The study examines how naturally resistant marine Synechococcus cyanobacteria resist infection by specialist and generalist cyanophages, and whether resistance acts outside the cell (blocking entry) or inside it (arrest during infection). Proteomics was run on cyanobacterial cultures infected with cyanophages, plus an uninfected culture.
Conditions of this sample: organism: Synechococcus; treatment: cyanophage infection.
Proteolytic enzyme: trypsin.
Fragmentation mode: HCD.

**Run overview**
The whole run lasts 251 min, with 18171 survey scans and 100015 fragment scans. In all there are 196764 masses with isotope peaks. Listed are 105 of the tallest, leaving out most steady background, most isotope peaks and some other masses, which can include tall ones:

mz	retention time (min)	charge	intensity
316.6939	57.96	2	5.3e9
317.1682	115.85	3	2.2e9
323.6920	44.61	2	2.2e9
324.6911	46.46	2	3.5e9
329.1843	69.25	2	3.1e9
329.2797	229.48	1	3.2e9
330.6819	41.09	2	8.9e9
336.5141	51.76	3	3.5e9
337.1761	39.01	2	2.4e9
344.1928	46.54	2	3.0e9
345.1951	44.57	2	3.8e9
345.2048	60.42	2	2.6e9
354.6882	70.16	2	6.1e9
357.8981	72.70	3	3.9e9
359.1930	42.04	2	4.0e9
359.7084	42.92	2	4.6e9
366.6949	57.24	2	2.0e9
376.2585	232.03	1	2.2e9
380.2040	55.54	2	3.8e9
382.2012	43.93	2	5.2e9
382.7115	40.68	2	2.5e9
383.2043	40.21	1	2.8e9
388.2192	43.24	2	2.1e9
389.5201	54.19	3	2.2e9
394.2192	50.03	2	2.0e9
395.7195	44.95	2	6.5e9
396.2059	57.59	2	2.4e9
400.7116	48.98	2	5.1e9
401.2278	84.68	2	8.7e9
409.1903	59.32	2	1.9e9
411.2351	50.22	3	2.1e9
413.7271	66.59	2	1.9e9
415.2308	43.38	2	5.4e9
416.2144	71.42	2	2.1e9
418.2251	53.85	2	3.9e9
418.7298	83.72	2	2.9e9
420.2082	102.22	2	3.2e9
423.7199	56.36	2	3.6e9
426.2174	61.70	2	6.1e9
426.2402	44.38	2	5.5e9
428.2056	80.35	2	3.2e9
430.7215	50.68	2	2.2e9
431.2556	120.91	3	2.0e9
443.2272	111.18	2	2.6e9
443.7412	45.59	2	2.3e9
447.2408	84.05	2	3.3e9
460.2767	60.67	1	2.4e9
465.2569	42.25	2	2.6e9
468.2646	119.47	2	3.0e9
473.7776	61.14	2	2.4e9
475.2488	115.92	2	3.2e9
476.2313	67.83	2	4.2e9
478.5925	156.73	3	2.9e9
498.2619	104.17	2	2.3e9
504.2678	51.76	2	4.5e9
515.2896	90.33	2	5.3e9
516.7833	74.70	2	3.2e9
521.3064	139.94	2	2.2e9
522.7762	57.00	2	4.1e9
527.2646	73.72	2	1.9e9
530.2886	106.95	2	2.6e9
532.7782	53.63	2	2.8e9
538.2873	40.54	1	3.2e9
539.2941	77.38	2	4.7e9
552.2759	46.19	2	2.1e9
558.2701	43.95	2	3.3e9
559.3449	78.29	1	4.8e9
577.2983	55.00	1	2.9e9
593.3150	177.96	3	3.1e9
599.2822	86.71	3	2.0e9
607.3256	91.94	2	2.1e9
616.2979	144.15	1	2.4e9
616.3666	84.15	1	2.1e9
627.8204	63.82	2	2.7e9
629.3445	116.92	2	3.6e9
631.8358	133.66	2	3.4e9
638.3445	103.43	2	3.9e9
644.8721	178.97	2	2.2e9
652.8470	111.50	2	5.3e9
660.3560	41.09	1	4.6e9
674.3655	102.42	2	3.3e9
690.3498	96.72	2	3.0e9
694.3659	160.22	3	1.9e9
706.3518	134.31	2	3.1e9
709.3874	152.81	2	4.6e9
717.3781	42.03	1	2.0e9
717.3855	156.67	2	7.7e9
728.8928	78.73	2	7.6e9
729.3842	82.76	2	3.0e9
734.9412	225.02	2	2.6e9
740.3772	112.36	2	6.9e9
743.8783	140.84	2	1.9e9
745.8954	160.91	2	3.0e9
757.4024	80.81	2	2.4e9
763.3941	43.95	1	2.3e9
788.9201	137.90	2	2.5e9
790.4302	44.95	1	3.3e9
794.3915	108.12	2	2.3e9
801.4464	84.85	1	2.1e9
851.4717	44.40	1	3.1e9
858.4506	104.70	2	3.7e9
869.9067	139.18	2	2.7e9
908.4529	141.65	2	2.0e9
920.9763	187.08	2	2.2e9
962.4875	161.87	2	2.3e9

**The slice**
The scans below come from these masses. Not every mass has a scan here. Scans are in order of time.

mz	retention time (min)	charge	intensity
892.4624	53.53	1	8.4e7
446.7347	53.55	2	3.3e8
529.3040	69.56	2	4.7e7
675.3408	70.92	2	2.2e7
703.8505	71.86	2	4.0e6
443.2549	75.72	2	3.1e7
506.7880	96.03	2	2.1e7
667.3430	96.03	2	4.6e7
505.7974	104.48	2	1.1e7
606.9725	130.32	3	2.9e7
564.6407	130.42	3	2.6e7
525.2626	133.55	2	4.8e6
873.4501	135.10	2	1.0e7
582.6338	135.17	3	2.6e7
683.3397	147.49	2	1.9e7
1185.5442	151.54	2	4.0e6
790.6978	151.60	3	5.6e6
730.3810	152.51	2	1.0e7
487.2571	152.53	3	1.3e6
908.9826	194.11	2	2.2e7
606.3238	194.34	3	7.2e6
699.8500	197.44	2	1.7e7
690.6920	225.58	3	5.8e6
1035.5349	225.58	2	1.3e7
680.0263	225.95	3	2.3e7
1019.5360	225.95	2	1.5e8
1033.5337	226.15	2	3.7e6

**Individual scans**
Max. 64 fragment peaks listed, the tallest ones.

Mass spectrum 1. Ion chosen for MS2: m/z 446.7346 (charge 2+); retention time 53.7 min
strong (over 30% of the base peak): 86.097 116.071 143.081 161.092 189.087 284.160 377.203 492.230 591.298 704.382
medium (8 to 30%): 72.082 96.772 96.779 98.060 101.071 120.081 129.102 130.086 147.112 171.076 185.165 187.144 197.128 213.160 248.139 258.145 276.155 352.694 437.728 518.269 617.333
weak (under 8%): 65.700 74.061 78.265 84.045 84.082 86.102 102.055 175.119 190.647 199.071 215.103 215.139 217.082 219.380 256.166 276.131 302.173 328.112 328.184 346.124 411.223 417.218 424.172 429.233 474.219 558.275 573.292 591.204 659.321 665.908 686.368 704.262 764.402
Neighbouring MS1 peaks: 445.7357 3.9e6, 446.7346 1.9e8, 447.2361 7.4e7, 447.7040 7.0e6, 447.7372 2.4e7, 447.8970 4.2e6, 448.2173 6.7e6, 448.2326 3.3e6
Proposed sequence: STLVDTEK
Assignment confidence: 0.99
Peak assignments:
| m/z | ion |
|---|---|
| 72.082 | immonium V |
| 74.061 | immonium T |
| 84.045 | immonium E-H2O |
| 84.082 | immonium K-NH3 |
| 86.097 | immonium L/I |
| 102.055 | immonium E |
| 129.102 | y1-H2O |
| 130.086 | y1-NH3 |
| 147.112 | y1 |
| 161.092 | a2 |
| 171.076 | b2-H2O |
| 185.165 | int. LV-CO |
| 187.144 | int. TL-CO |
| 189.087 | b2 |
| 197.128 | int. TL-H2O |
| 199.071 | int. DT-H2O |
| 213.160 | int. LV |
| 215.103 | int. VD |
| 215.139 | int. TL |
| 217.082 | int. DT |
| 258.145 | y2-H2O |
| 276.155 | y2 |
| 284.160 | b3-H2O |
| 302.173 | b3 |
| 328.112 | int. DTE-H2O |
| 328.184 | int. LVD |
| 346.124 | int. DTE |
| 352.694 | y6(2+) |
| 377.203 | y3 |
| 429.233 | int. TLVD |
| 437.728 | precursor-H2O(2+) |
| 474.219 | y4-H2O |
| 492.230 | y4 |
| 573.292 | y5-H2O |
| 591.298 | y5 |
| 686.368 | y6-H2O |
| 704.382 | y6 |

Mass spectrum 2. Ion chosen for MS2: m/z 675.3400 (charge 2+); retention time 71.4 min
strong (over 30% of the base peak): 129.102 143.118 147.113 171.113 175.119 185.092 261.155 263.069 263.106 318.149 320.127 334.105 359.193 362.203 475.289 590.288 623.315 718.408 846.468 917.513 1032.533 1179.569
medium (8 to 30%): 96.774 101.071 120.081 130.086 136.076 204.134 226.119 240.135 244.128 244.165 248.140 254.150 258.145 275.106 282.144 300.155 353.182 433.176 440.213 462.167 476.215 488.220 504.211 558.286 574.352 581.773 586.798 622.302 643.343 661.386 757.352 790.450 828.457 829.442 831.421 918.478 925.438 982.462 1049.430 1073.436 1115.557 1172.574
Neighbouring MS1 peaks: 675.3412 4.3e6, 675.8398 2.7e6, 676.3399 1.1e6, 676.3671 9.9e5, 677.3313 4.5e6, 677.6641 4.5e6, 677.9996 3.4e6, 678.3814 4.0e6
Proposed sequence: AVM[Oxidation]DAQGSVLTNK
Assignment confidence: 0.99
Peak assignments:
| m/z | ion |
|---|---|
| 101.071 | immonium Q |
| 129.102 | y1-H2O |
| 130.086 | y1-NH3 |
| 143.118 | a2 |
| 147.113 | y1 |
| 171.113 | b2 |
| 244.128 | y2-NH3 |
| 254.150 | b3-CH4SO |
| 261.155 | y2 |
| 263.069 | int. M[Oxidation]D |
| 318.149 | b3 |
| 334.105 | int. M[Oxidation]DA |
| 362.203 | y3 |
| 433.176 | b4 |
| 440.213 | b5-CH4SO |
| 462.167 | int. M[Oxidation]DAQ |
| 475.289 | y4 |
| 476.215 | a5 |
| 504.211 | b5 |
| 558.286 | y11-CH4SO(2+) |
| 574.352 | y5 |
| 581.773 | y11-NH3(2+) |
| 590.288 | y11(2+) |
| 643.343 | precursor-CH4SO(2+) |
| 661.386 | y6 |
| 718.408 | y7 |
| 828.457 | y8-H2O |
| 829.442 | y8-NH3 |
| 846.468 | y8 |
| 917.513 | y9 |
| 1032.533 | y10 |
| 1179.569 | y11 |

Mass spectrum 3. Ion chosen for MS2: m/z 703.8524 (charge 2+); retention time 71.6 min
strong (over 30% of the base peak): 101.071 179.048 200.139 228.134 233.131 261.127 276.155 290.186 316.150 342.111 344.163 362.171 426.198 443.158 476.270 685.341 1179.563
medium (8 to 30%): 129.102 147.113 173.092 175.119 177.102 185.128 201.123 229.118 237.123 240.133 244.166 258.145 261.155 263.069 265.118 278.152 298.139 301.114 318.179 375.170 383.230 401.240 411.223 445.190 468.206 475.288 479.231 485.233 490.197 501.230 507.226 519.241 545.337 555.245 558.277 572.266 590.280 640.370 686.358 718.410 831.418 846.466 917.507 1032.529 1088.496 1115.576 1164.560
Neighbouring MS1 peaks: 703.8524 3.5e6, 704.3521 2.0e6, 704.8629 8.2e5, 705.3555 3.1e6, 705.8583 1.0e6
Relative to scan 2, the neutral mass is about 57.02 Da heavier. Shared peaks include that scan's y2, y4, y7, y8, y9, y10, y11 and y11(2+). Shifted by that mass: scan 2's b2 to 228.134, b3 to 375.170, b4 to 490.197.
Proposed sequence: [Carbamidomethyl]-AVM[Oxidation]DAQGSVLTNK
Assignment confidence: 0.60
Peak assignments:
| m/z | ion |
|---|---|
| 101.071 | a1 |
| 129.102 | y1-H2O |
| 147.113 | y1 |
| 200.139 | a2 |
| 228.134 | b2 |
| 261.155 | y2 |
| 375.170 | b3 |
| 401.240 | int. SVLT |
| 426.198 | b4-CH4SO |
| 475.288 | y4 |
| 490.197 | b4 |
| 590.280 | y11(2+) |
| 718.410 | y7 |
| 846.466 | y8 |
| 917.507 | y9 |
| 1032.529 | y10 |
| 1179.563 | y11 |

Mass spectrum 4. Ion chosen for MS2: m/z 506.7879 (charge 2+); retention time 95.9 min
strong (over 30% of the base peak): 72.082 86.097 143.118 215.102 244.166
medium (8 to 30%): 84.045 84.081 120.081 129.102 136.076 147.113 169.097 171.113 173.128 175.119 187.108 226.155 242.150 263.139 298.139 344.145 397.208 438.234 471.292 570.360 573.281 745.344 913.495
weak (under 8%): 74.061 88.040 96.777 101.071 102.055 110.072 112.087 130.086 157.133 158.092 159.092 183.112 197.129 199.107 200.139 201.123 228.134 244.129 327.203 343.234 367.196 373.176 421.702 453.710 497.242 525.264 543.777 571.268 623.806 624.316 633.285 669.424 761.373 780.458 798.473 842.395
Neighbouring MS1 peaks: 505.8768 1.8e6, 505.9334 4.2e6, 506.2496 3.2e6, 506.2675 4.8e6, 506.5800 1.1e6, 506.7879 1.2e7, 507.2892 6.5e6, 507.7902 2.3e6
Proposed sequence: VDT[Formyl]VVGAVPK
Assignment confidence: 0.90
Peak assignments:
| m/z | ion |
|---|---|
| 72.082 | immonium V |
| 84.081 | immonium K-NH3 |
| 88.040 | immonium D |
| 129.102 | y1-H2O |
| 130.086 | y1-NH3 |
| 143.118 | int. AV-CO |
| 147.113 | y1 |
| 171.113 | int. AV |
| 187.108 | a2 |
| 197.129 | int. VP |
| 215.102 | b2 |
| 226.155 | y2-H2O |
| 228.134 | int. VGA |
| 244.166 | y2 |
| 327.203 | int. VVGA |
| 343.234 | y3 |
| 344.145 | b3 |
| 471.292 | y5 |
| 570.360 | y6 |
| 669.424 | y7 |
| 780.458 | y8-H2O |
| 798.473 | y8 |
| 913.495 | y9 |

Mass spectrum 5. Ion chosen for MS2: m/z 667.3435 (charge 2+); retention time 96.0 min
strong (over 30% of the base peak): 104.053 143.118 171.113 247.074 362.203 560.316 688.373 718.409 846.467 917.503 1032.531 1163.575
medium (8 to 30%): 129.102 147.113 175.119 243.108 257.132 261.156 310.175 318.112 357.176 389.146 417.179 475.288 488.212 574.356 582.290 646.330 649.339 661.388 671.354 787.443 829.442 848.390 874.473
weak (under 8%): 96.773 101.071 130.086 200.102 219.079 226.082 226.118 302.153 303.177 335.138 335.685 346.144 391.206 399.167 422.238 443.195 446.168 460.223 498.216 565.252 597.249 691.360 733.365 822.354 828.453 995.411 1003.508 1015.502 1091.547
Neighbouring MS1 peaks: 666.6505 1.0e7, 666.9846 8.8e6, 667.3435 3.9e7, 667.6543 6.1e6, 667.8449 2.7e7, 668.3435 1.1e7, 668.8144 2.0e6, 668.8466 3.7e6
Against scan 2, the neutral mass is about 15.99 Da lighter. The peaks in common include that scan's y3, y4, y5, y6, y7, y8, y9 and y10. Shifted by that mass, divided by the ion's charge: that scan's b3 to 302.153, b4 to 417.179, b5 to 488.212, y11 to 1163.575, y11(2+) to 582.290.
Proposed sequence: AVMDAQGSVLTNK
Assignment confidence: 0.99
Peak assignments:
| m/z | ion |
|---|---|
| 101.071 | immonium Q |
| 104.053 | immonium M |
| 129.102 | y1-H2O |
| 130.086 | y1-NH3 |
| 143.118 | a2 |
| 147.113 | y1 |
| 171.113 | b2 |
| 200.102 | int. AQ |
| 219.079 | int. MD-CO |
| 247.074 | int. MD |
| 261.156 | y2 |
| 302.153 | b3 |
| 318.112 | int. MDA |
| 346.144 | int. VMD |
| 362.203 | y3 |
| 399.167 | b4-H2O |
| 417.179 | b4 |
| 446.168 | int. MDAQ |
| 460.223 | a5 |
| 475.288 | y4 |
| 488.212 | b5 |
| 574.356 | y5 |
| 582.290 | y11(2+) |
| 661.388 | y6 |
| 718.409 | y7 |
| 828.453 | y8-H2O |
| 829.442 | y8-NH3 |
| 846.467 | y8 |
| 917.503 | y9 |
| 1015.502 | y10-NH3 |
| 1032.531 | y10 |
| 1163.575 | y11 |

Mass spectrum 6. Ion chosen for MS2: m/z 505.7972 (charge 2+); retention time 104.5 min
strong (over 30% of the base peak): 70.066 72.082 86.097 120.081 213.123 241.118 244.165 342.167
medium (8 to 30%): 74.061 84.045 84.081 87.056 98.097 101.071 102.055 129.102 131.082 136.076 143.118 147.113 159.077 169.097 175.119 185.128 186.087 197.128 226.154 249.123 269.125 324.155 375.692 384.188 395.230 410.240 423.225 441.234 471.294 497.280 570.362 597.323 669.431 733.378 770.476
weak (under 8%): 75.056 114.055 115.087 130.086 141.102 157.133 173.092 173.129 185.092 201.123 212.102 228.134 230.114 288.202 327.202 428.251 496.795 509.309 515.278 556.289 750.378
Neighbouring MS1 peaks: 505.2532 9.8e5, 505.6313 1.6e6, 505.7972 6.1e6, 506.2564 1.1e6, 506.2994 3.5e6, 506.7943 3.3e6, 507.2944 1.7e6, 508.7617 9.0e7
Relative to scan 4, the neutral mass is about 1.98 Da lighter. Shared peaks include that scan's y1, y2, y5, y6 and y7. Shifted by that mass: that scan's b3 to 342.167.
Proposed sequence: [Delta:H(2)C(2)]-VDTVVGAVPK
Assignment confidence: 0.85
Peak assignments:
| m/z | ion |
|---|---|
| 70.066 | immonium P |
| 72.082 | immonium V |
| 74.061 | immonium T |
| 84.081 | immonium K-NH3 |
| 98.097 | a1 |
| 129.102 | y1-H2O |
| 130.086 | y1-NH3 |
| 147.113 | y1 |
| 173.129 | int. TV-CO |
| 197.128 | int. VP |
| 201.123 | int. TV |
| 213.123 | a2 |
| 226.154 | y2-H2O |
| 228.134 | int. VGA |
| 241.118 | b2 |
| 244.165 | y2 |
| 324.155 | b3-H2O |
| 327.202 | int. VVGA |
| 342.167 | b3 |
| 423.225 | b4-H2O |
| 441.234 | b4 |
| 471.294 | y5 |
| 496.795 | precursor-H2O(2+) |
| 497.280 | precursor-NH3(2+) |
| 570.362 | y6 |
| 597.323 | b6 |
| 669.431 | y7 |
| 770.476 | y8 |

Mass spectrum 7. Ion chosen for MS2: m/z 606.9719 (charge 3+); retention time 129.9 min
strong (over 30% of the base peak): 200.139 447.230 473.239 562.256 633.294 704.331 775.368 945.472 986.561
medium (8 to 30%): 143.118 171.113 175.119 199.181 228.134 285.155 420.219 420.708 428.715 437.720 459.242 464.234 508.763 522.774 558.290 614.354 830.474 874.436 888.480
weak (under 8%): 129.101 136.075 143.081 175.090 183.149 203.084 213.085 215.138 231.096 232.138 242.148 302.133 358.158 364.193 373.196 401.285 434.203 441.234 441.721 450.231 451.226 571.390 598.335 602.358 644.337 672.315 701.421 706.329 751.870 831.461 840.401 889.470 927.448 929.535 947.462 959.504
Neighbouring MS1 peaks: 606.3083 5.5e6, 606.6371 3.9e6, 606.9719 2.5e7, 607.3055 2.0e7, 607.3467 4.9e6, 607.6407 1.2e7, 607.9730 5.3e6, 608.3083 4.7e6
Proposed sequence: [Carbamidomethyl]-M[Oxidation]KTPLTEAVAAADSQGR
Assignment confidence: 0.55
Competing matches: M[Oxidation]K[Carbamidomethyl]TPLTEAVAAADSQGR - 0.15
Peak assignments, taking the likeliest candidate:
| m/z | ion |
|---|---|
| 143.081 | int. AA |
| 143.118 | int. AV-CO |
| 171.113 | int. AV |
| 175.119 | y1 |
| 213.085 | int. TE-H2O |
| 215.138 | int. LT |
| 231.096 | int. TE |
| 232.138 | y2 |
| 242.148 | int. AVA |
| 302.133 | int. TEA |
| 364.193 | b6-H2O(2+) |
| 373.196 | b6(2+) |
| 428.715 | b7-H2O(2+) |
| 434.203 | b3 |
| 437.720 | b7(2+) |
| 441.234 | int. PLTE |
| 447.230 | y4 |
| 464.234 | b8-H2O(2+) |
| 473.239 | b8(2+) |
| 522.774 | b9(2+) |
| 558.290 | b10(2+) |
| 562.256 | y5 |
| 633.294 | y6 |
| 644.337 | b5 |
| 704.331 | y7 |
| 775.368 | y8 |
| 874.436 | b7 |
| 927.448 | b8-H2O |
| 945.472 | b8 |

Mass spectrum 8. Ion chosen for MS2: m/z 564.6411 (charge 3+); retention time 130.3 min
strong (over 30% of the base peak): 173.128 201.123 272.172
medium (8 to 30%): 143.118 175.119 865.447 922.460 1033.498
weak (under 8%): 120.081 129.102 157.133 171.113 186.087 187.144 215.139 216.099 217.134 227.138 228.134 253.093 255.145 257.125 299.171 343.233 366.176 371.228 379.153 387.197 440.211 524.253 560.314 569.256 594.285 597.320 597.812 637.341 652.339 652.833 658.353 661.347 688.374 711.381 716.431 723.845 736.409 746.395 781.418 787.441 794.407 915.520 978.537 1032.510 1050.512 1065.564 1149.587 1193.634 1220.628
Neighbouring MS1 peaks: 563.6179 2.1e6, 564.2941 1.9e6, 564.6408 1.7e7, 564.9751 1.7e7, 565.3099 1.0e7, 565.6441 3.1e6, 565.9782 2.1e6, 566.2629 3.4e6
Proposed sequence: SLAVQGASIEVIHDPR
Assignment confidence: 0.99
Peak assignments:
| m/z | ion |
|---|---|
| 143.118 | int. AV-CO |
| 171.113 | int. AV |
| 173.128 | a2 |
| 175.119 | y1 |
| 186.087 | int. QG |
| 201.123 | b2 |
| 216.099 | int. GAS |
| 228.134 | int. VQ |
| 253.093 | int. HD |
| 255.145 | y2-NH3 |
| 257.125 | int. QGA |
| 272.172 | y2 |
| 299.171 | int. AVQ |
| 343.233 | a4 |
| 366.176 | int. IHD |
| 371.228 | b4 |
| 387.197 | y3 |
| 524.253 | y4 |
| 597.320 | y11(2+) |
| 637.341 | y5 |
| 652.339 | y12-H2O(2+) |
| 652.833 | y12-NH3(2+) |
| 661.347 | y12(2+) |
| 736.409 | y6 |
| 746.395 | y14(2+) |
| 865.447 | y7 |
| 978.537 | y8 |
| 1065.564 | y9 |
| 1193.634 | y11 |

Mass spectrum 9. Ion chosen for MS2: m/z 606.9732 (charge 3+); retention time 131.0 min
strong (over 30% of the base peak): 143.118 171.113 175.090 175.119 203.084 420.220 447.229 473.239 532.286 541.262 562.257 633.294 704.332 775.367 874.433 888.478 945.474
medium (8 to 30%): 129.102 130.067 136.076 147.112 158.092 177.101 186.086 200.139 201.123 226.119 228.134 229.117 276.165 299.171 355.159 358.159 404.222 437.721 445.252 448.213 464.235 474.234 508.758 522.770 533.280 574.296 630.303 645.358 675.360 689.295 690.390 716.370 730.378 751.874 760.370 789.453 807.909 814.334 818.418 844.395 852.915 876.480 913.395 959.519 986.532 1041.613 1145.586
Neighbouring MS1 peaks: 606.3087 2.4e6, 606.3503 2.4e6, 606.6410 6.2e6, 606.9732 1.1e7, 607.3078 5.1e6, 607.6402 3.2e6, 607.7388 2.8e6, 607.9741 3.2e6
Proposed sequence: [Carbamidomethyl]-M[Oxidation]KTPLTEAVAAADSQGR
Assignment confidence: 0.55
Competing matches: M[Oxidation]KTPLTE[Carbamidomethyl]AVAAADSQGR - 0.10; M[Oxidation]K[Carbamidomethyl]TPLTEAVAAADSQGR - 0.10
Peak assignments, taking the likeliest candidate:
| m/z | ion |
|---|---|
| 158.092 | y1-NH3 |
| 175.119 | y1 |
| 437.721 | b7(2+) |
| 447.229 | y4 |
| 464.235 | b8-H2O(2+) |
| 473.239 | b8(2+) |
| 522.770 | b9(2+) |
| 562.257 | y5 |
| 633.294 | y6 |
| 704.332 | y7 |
| 775.367 | y8 |
| 874.433 | b7 |
| 945.474 | b8 |

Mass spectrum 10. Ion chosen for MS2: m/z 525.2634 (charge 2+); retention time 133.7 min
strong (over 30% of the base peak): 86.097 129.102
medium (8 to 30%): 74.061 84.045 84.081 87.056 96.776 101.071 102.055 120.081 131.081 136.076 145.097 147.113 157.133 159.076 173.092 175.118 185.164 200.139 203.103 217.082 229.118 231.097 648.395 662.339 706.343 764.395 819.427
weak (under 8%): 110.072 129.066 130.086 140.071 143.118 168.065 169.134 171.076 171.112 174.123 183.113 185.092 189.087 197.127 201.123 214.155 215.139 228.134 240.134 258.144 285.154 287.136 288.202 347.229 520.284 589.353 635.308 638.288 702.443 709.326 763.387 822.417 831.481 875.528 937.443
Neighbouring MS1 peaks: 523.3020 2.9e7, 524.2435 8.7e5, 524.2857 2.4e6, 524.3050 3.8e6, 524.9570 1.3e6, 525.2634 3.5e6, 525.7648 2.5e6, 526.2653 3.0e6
Proposed sequence: TELADMLEK
Assignment confidence: 0.99
Peak assignments:
| m/z | ion |
|---|---|
| 74.061 | a1 |
| 84.045 | immonium E-H2O |
| 84.081 | immonium K-NH3 |
| 86.097 | immonium L/I |
| 102.055 | immonium E |
| 129.102 | y1-H2O |
| 130.086 | y1-NH3 |
| 147.113 | y1 |
| 203.103 | a2 |
| 231.097 | b2 |
| 258.144 | y2-H2O |
| 520.284 | y4 |
| 635.308 | y5 |
| 706.343 | y6 |
| 819.427 | y7 |

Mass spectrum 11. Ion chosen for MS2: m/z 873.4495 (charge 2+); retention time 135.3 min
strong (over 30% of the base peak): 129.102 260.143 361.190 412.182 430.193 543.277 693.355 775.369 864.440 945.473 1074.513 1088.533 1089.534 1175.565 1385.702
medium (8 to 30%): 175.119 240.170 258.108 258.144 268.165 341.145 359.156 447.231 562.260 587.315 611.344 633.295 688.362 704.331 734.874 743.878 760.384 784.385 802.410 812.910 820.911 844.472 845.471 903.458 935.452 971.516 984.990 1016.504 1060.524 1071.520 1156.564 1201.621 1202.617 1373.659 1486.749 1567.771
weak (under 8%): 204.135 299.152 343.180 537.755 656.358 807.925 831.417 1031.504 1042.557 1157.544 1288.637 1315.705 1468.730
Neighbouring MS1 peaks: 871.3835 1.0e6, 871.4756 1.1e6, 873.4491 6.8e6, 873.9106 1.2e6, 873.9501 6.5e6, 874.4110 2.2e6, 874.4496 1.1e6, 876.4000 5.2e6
Proposed sequence: MKTPLTEAVAAADSQGR
Assignment confidence: 0.99
Peak assignments:
| m/z | ion |
|---|---|
| 175.119 | y1 |
| 258.108 | int. AAD |
| 260.143 | b2 |
| 343.180 | b3-H2O |
| 361.190 | b3 |
| 447.231 | y4 |
| 562.260 | y5 |
| 611.344 | int. PLTEAV |
| 633.295 | y6 |
| 693.355 | y14(2+) |
| 704.331 | y7 |
| 734.874 | y15-H2O(2+) |
| 743.878 | y15(2+) |
| 775.369 | y8 |
| 784.385 | b7-NH3 |
| 807.925 | y16(2+) |
| 864.440 | precursor-H2O(2+) |
| 945.473 | y10 |
| 971.516 | b9 |
| 1042.557 | b10 |
| 1074.513 | y11 |
| 1157.544 | y12-H2O |
| 1175.565 | y12 |
| 1385.702 | y14 |
| 1468.730 | y15-H2O |
| 1486.749 | y15 |

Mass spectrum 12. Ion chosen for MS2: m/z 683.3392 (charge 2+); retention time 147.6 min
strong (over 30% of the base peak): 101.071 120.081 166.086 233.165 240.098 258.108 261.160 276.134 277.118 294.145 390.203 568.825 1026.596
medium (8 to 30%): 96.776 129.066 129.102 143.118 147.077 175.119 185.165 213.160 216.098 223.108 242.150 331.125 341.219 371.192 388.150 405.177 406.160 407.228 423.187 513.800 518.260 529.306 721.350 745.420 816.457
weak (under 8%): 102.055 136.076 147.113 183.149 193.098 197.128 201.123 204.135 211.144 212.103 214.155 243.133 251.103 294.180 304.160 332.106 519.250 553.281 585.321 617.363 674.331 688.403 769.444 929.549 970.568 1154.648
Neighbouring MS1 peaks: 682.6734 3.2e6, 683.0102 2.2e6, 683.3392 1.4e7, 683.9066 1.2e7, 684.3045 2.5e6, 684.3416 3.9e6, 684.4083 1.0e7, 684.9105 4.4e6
Proposed sequence: not identified

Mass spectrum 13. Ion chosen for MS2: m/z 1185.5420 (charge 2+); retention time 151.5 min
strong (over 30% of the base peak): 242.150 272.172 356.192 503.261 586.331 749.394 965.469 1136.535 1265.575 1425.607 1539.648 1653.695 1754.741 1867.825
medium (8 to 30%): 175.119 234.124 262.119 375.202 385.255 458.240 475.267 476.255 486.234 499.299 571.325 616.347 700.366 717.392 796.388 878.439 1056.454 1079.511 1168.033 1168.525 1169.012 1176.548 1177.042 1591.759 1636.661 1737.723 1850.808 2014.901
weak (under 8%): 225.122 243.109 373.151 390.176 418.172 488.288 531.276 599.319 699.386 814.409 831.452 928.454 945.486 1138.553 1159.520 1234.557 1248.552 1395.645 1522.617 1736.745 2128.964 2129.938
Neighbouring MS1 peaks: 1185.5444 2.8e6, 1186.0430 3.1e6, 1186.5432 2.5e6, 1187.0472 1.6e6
Proposed sequence: LQNFLTNNC[Carbamidomethyl]EGNSEYSNLPR
Assignment confidence: 0.99
Peak assignments:
| m/z | ion |
|---|---|
| 175.119 | y1 |
| 225.122 | b2-NH3 |
| 234.124 | int. NF-CO |
| 242.150 | b2 |
| 243.109 | int. QN |
| 262.119 | int. NF |
| 272.172 | y2 |
| 356.192 | b3 |
| 375.202 | int. NFL |
| 385.255 | y3 |
| 390.176 | int. QNF |
| 475.267 | a4 |
| 486.234 | b4-NH3 |
| 499.299 | y4 |
| 503.261 | b4 |
| 586.331 | y5 |
| 599.319 | b5-NH3 |
| 616.347 | b5 |
| 699.386 | b6-H2O |
| 700.366 | b6-NH3 |
| 717.392 | b6 |
| 749.394 | y6 |
| 814.409 | b7-NH3 |
| 878.439 | y7 |
| 928.454 | b8-NH3 |
| 945.486 | b8 |
| 965.469 | y8 |
| 1056.454 | y18-NH3(2+) |
| 1079.511 | y9 |
| 1136.535 | y10 |
| 1176.548 | precursor-H2O(2+) |
| 1177.042 | precursor-H2O(2+) 13C |
| 1234.557 | b10 |
| 1248.552 | y11-NH3 |
| 1265.575 | y11 |
| 1425.607 | y12 |
| 1522.617 | y13-NH3 |
| 1539.648 | y13 |
| 1636.661 | y14-NH3 |
| 1653.695 | y14 |
| 1736.745 | y15-H2O |
| 1737.723 | y15-NH3 |
| 1754.741 | y15 |
| 1850.808 | y16-NH3 |
| 1867.825 | y16 |
| 2014.901 | y17 |

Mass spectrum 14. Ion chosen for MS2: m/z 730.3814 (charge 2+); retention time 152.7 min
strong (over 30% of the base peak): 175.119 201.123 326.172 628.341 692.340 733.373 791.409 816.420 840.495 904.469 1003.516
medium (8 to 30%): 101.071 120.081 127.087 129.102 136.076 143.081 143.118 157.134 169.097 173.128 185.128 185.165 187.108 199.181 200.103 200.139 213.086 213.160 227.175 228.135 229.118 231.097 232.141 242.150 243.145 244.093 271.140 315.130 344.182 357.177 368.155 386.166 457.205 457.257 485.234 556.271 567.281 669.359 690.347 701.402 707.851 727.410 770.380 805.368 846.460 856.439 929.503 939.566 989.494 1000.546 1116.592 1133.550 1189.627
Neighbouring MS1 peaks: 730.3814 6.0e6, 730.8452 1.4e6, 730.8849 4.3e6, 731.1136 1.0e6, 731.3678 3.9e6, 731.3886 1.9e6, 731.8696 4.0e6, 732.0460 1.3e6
Proposed sequence: AAGADAVLVGEALM[Oxidation]R
Assignment confidence: 0.99
Peak assignments:
| m/z | ion |
|---|---|
| 143.081 | b2 |
| 175.119 | y1 |
| 200.103 | b3 |
| 243.145 | a4 |
| 244.093 | int. GAD |
| 271.140 | b4 |
| 315.130 | int. AGAD |
| 357.177 | int. ADAV |
| 368.155 | b5-H2O |
| 386.166 | b5 |
| 457.205 | b6 |
| 556.271 | b7 |
| 628.341 | y6-CH4SO |
| 669.359 | b8 |
| 692.340 | y6 |
| 727.410 | y7-CH4SO |
| 791.409 | y7 |
| 840.495 | y8-CH4SO |
| 939.566 | y9-CH4SO |
| 1189.627 | y11 |

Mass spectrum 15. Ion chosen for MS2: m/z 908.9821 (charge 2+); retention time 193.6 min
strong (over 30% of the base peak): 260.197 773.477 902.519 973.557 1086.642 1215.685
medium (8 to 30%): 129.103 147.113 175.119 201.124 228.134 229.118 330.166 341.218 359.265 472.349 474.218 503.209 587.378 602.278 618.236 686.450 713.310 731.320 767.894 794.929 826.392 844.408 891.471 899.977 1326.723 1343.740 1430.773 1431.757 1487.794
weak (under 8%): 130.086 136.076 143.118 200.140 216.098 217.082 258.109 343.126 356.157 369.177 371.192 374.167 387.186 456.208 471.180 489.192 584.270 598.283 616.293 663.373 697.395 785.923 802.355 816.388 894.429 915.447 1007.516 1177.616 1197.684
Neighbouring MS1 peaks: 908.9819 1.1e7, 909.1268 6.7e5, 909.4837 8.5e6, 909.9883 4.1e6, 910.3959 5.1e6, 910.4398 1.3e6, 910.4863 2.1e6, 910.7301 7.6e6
Proposed sequence: IDTGSQELAESVDLVIK
Assignment confidence: 0.99
Peak assignments:
| m/z | ion |
|---|---|
| 129.103 | y1-H2O |
| 130.086 | y1-NH3 |
| 147.113 | y1 |
| 201.124 | a2 |
| 216.098 | int. SQ |
| 217.082 | int. DT |
| 229.118 | b2 |
| 258.109 | int. QE |
| 260.197 | y2 |
| 330.166 | b3 |
| 359.265 | y3 |
| 369.177 | b4-H2O |
| 371.192 | int. QEL |
| 374.167 | int. TGSQ |
| 387.186 | b4 |
| 456.208 | b5-H2O |
| 472.349 | y4 |
| 474.218 | b5 |
| 584.270 | b6-H2O |
| 587.378 | y5 |
| 602.278 | b6 |
| 663.373 | y12-H2O(2+) |
| 686.450 | y6 |
| 713.310 | b7-H2O |
| 731.320 | b7 |
| 773.477 | y7 |
| 785.923 | y15-H2O(2+) |
| 794.929 | y15(2+) |
| 826.392 | b8-H2O |
| 844.408 | b8 |
| 899.977 | precursor-H2O(2+) |
| 902.519 | y8 |
| 915.447 | b9 |
| 973.557 | y9 |
| 1086.642 | y10 |
| 1215.685 | y11 |
| 1326.723 | y12-NH3 |
| 1343.740 | y12 |
| 1430.773 | y13 |
| 1487.794 | y14 |

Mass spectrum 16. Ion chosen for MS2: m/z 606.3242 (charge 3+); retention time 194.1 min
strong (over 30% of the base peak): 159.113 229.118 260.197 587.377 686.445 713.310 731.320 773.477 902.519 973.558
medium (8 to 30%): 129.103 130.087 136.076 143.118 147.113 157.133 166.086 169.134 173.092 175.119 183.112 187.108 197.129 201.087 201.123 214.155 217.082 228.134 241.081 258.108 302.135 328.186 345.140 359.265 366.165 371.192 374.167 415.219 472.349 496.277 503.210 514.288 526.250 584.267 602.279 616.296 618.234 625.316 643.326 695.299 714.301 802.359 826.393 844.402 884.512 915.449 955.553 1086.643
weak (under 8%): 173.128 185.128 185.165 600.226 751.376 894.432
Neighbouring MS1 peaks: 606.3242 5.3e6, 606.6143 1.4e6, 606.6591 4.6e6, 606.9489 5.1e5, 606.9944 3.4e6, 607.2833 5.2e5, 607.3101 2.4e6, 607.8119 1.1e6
The same neutral mass as scan 15, in a different charge state. Recurring here: scan 15's y3, y4, y5, y6, y7, y8, y9 and y10.
Proposed sequence: IDTGSQELAESVDLVIK
Assignment confidence: 0.99
Peak assignments:
| m/z | ion |
|---|---|
| 129.103 | y1-H2O |
| 130.087 | y1-NH3 |
| 147.113 | y1 |
| 157.133 | int. LA-CO |
| 159.113 | int. SV-CO |
| 173.092 | int. AE-CO |
| 185.128 | int. LA |
| 187.108 | int. SV |
| 201.087 | int. AE |
| 201.123 | a2 |
| 217.082 | int. DT |
| 229.118 | b2 |
| 258.108 | int. QE |
| 260.197 | y2 |
| 302.135 | int. SVD |
| 328.186 | int. VDL |
| 345.140 | int. SQE |
| 359.265 | y3 |
| 371.192 | int. QEL |
| 374.167 | int. TGSQ |
| 415.219 | int. SVDL |
| 472.349 | y4 |
| 584.267 | b6-H2O |
| 587.377 | y5 |
| 602.279 | b6 |
| 686.445 | y6 |
| 713.310 | b7-H2O |
| 714.301 | b7-NH3 |
| 731.320 | b7 |
| 773.477 | y7 |
| 826.393 | b8-H2O |
| 844.402 | b8 |
| 884.512 | y8-H2O |
| 902.519 | y8 |
| 915.449 | b9 |
| 955.553 | y9-H2O |
| 973.558 | y9 |
| 1086.643 | y10 |

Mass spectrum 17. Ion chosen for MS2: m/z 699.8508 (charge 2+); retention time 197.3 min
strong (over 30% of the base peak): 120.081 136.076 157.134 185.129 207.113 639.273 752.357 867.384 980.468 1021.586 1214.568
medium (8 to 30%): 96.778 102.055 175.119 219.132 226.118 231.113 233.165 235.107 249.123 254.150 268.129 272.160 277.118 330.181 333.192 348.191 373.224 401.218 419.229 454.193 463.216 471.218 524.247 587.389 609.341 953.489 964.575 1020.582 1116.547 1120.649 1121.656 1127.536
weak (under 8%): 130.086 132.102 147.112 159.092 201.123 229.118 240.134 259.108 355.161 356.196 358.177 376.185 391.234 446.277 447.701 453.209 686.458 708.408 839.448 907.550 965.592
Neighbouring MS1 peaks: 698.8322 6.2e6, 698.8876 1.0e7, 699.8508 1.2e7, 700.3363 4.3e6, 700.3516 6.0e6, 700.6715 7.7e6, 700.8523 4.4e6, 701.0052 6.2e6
Proposed sequence: ALSFIDIDSFDR
Assignment confidence: 0.99
Peak assignments:
| m/z | ion |
|---|---|
| 120.081 | immonium F |
| 157.134 | a2 |
| 175.119 | y1 |
| 185.129 | b2 |
| 201.123 | int. LS |
| 207.113 | int. SF-CO |
| 229.118 | int. ID |
| 235.107 | int. SF |
| 254.150 | b3-H2O |
| 272.160 | b3 |
| 330.181 | int. LSF-H2O |
| 348.191 | int. LSF |
| 376.185 | int. FID |
| 391.234 | a4 |
| 401.218 | b4-H2O |
| 419.229 | b4 |
| 463.216 | int. SFID |
| 524.247 | y4 |
| 639.273 | y5 |
| 752.357 | y6 |
| 867.384 | y7 |
| 980.468 | y8 |
| 1127.536 | y9 |
| 1214.568 | y10 |

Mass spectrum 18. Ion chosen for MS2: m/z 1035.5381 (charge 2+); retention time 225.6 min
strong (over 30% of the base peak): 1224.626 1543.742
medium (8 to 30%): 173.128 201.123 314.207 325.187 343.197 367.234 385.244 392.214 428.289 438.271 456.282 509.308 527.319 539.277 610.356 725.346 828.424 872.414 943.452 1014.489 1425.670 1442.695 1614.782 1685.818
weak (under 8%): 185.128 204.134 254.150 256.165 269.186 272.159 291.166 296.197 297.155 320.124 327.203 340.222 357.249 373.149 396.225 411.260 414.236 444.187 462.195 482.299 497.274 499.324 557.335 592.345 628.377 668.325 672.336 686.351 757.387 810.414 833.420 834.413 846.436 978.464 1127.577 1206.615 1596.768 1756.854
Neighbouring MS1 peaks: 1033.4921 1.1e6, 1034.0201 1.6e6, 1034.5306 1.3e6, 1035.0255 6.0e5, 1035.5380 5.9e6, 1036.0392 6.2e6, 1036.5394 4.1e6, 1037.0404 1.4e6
Proposed sequence: SLLAAATW[Dioxidation]PLAAFGEFTSGK
Assignment confidence: 0.90
Peak assignments:
| m/z | ion |
|---|---|
| 173.128 | a2 |
| 185.128 | int. LA |
| 201.123 | b2 |
| 204.134 | y2 |
| 256.165 | int. LAA |
| 291.166 | y3 |
| 296.197 | b3-H2O |
| 314.207 | b3 |
| 320.124 | int. TW[Dioxidation] |
| 327.203 | int. LAAA |
| 357.249 | a4 |
| 367.234 | b4-H2O |
| 385.244 | b4 |
| 392.214 | y4 |
| 428.289 | a5 |
| 438.271 | b5-H2O |
| 456.282 | b5 |
| 462.195 | int. AATW[Dioxidation] |
| 499.324 | a6 |
| 509.308 | b6-H2O |
| 527.319 | b6 |
| 539.277 | y5 |
| 610.356 | b7-H2O |
| 668.325 | y6 |
| 725.346 | y7 |
| 828.424 | b8-H2O |
| 834.413 | y16-H2O(2+) |
| 846.436 | b8 |
| 872.414 | y8 |
| 943.452 | y9 |
| 1014.489 | y10 |
| 1127.577 | y11 |
| 1206.615 | y12-H2O |
| 1224.626 | y12 |
| 1425.670 | y13-NH3 |
| 1442.695 | y13 |
| 1543.742 | y14 |
| 1596.768 | y15-H2O |
| 1614.782 | y15 |
| 1685.818 | y16 |
| 1756.854 | y17 |

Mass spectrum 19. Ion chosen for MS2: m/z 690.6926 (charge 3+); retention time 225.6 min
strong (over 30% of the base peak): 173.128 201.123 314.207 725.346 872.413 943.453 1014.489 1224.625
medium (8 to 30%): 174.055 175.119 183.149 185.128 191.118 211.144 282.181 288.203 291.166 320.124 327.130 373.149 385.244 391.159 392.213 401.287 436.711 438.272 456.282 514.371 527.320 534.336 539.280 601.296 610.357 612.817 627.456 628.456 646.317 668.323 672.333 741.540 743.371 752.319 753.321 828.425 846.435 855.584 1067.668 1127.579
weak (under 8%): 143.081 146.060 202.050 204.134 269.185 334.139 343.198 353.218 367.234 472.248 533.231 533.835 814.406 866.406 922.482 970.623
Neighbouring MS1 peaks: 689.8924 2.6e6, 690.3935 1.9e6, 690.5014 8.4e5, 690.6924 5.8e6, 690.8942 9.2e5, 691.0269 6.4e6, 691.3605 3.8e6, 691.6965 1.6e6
The same neutral mass as scan 18, in a different charge state and at about the same time. The peaks in common include that scan's y5, y6, y7, y8, y9, y10, y11 and y12.
Proposed sequence: SLLAAATW[Dioxidation]PLAAFGEFTSGK
Assignment confidence: 0.90
Peak assignments:
| m/z | ion |
|---|---|
| 143.081 | int. AA |
| 173.128 | a2 |
| 183.149 | int. PL-CO |
| 185.128 | int. LA |
| 201.123 | b2 |
| 204.134 | y2 |
| 211.144 | int. PL |
| 282.181 | int. PLA |
| 291.166 | y3 |
| 314.207 | b3 |
| 320.124 | int. TW[Dioxidation] |
| 334.139 | int. FGE |
| 353.218 | int. PLAA |
| 367.234 | b4-H2O |
| 373.149 | int. ATW[Dioxidation]-H2O |
| 385.244 | b4 |
| 391.159 | int. ATW[Dioxidation] |
| 392.213 | y4 |
| 436.711 | y8(2+) |
| 438.272 | b5-H2O |
| 456.282 | b5 |
| 527.320 | b6 |
| 539.280 | y5 |
| 610.357 | b7-H2O |
| 612.817 | y12(2+) |
| 668.323 | y6 |
| 725.346 | y7 |
| 828.425 | b8-H2O |
| 846.435 | b8 |
| 872.413 | y8 |
| 943.453 | y9 |
| 1014.489 | y10 |
| 1127.579 | y11 |
| 1224.625 | y12 |

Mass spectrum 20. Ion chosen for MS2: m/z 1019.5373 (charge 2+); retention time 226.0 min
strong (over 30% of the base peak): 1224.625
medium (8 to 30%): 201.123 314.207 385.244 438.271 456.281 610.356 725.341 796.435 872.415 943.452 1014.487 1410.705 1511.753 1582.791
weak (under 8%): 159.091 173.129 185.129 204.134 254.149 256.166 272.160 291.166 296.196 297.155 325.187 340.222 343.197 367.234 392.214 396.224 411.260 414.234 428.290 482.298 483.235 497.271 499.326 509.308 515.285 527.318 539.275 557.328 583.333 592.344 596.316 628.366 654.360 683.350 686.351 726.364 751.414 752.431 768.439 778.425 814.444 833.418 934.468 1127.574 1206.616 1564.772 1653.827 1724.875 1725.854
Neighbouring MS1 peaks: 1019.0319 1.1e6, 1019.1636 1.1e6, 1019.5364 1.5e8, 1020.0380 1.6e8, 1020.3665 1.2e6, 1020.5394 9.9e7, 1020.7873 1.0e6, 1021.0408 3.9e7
Compared with scan 19, the neutral mass is about 32.00 Da lighter. Recurring here: scan 19's y3, y4, y7, y8, y9, y10, y11 and y12. Moved by the same mass: that scan's b8 to 814.444.
Proposed sequence: SLLAAATWPLAAFGEFTSGK
Assignment confidence: 0.99
Peak assignments:
| m/z | ion |
|---|---|
| 159.091 | immonium W |
| 173.129 | a2 |
| 185.129 | int. LA |
| 201.123 | b2 |
| 204.134 | y2 |
| 256.166 | int. LAA |
| 291.166 | y3 |
| 296.196 | b3-H2O |
| 314.207 | b3 |
| 367.234 | b4-H2O |
| 385.244 | b4 |
| 392.214 | y4 |
| 428.290 | a5 |
| 438.271 | b5-H2O |
| 456.281 | b5 |
| 499.326 | a6 |
| 509.308 | b6-H2O |
| 527.318 | b6 |
| 610.356 | b7-H2O |
| 628.366 | b7 |
| 725.341 | y7 |
| 796.435 | b8-H2O |
| 814.444 | b8 |
| 872.415 | y8 |
| 943.452 | y9 |
| 1014.487 | y10 |
| 1127.574 | y11 |
| 1206.616 | y12-H2O |
| 1224.625 | y12 |
| 1410.705 | y13 |
| 1511.753 | y14 |
| 1564.772 | y15-H2O |
| 1582.791 | y15 |
| 1653.827 | y16 |
| 1724.875 | y17 |

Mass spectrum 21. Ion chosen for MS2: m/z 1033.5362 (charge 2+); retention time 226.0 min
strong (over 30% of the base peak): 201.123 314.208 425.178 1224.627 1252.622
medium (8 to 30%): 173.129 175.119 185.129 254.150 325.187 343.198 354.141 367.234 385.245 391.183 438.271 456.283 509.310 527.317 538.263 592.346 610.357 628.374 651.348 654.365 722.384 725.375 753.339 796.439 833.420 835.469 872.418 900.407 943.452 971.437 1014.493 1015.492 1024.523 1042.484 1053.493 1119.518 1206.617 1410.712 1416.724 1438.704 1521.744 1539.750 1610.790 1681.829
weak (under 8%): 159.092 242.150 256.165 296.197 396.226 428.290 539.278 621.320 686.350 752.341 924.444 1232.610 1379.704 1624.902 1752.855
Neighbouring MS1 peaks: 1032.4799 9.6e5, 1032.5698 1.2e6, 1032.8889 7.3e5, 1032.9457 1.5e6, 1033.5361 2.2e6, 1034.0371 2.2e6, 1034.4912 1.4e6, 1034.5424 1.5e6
Proposed sequence: SLLAAATWPLAAFGEFTS[Formyl]GK
Assignment confidence: 0.45
Competing matches: SLLAAATWPLAAFGEFT[Formyl]SGK - 0.25
Peak assignments, taking the likeliest candidate:
| m/z | ion |
|---|---|
| 159.092 | immonium W |
| 173.129 | a2 |
| 185.129 | int. LA |
| 201.123 | b2 |
| 256.165 | int. LAA |
| 296.197 | b3-H2O |
| 314.208 | b3 |
| 367.234 | b4-H2O |
| 385.245 | b4 |
| 428.290 | a5 |
| 438.271 | b5-H2O |
| 456.283 | b5 |
| 509.310 | b6-H2O |
| 527.317 | b6 |
| 610.357 | b7-H2O |
| 628.374 | b7 |
| 753.339 | y7 |
| 796.439 | b8-H2O |
| 900.407 | y8 |
| 971.437 | y9 |
| 1024.523 | precursor-H2O(2+) |
| 1042.484 | y10 |
| 1252.622 | y12 |
| 1438.704 | y13 |
| 1521.744 | y14-H2O |
| 1539.750 | y14 |
| 1610.790 | y15 |
| 1681.829 | y16 |
| 1752.855 | y17 |

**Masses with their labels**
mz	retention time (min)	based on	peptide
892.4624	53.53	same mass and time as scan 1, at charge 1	STLVDTEK
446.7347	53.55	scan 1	STLVDTEK
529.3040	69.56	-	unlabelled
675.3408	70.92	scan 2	AVM[Oxidation]DAQGSVLTNK
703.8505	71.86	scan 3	[Carbamidomethyl]-AVM[Oxidation]DAQGSVLTNK (uncertain)
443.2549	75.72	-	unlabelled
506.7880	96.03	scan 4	VDT[Formyl]VVGAVPK
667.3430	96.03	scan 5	AVMDAQGSVLTNK
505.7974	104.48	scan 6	[Delta:H(2)C(2)]-VDTVVGAVPK
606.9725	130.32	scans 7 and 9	[Carbamidomethyl]-M[Oxidation]KTPLTEAVAAADSQGR (uncertain)
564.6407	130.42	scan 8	SLAVQGASIEVIHDPR
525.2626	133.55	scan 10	TELADMLEK
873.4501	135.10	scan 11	MKTPLTEAVAAADSQGR
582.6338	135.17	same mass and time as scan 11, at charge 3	MKTPLTEAVAAADSQGR
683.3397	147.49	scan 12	unlabelled
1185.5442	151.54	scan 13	LQNFLTNNC[Carbamidomethyl]EGNSEYSNLPR
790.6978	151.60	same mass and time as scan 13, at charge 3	LQNFLTNNC[Carbamidomethyl]EGNSEYSNLPR
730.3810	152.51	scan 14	AAGADAVLVGEALM[Oxidation]R
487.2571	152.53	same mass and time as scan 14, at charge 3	AAGADAVLVGEALM[Oxidation]R
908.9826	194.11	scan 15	IDTGSQELAESVDLVIK
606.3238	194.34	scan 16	IDTGSQELAESVDLVIK
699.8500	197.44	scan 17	ALSFIDIDSFDR
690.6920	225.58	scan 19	SLLAAATW[Dioxidation]PLAAFGEFTSGK
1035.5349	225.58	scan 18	SLLAAATW[Dioxidation]PLAAFGEFTSGK
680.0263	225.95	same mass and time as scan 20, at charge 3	SLLAAATWPLAAFGEFTSGK
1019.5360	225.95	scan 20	SLLAAATWPLAAFGEFTSGK
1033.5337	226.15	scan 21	SLLAAATWPLAAFGEFTS[Formyl]GK (only a guess)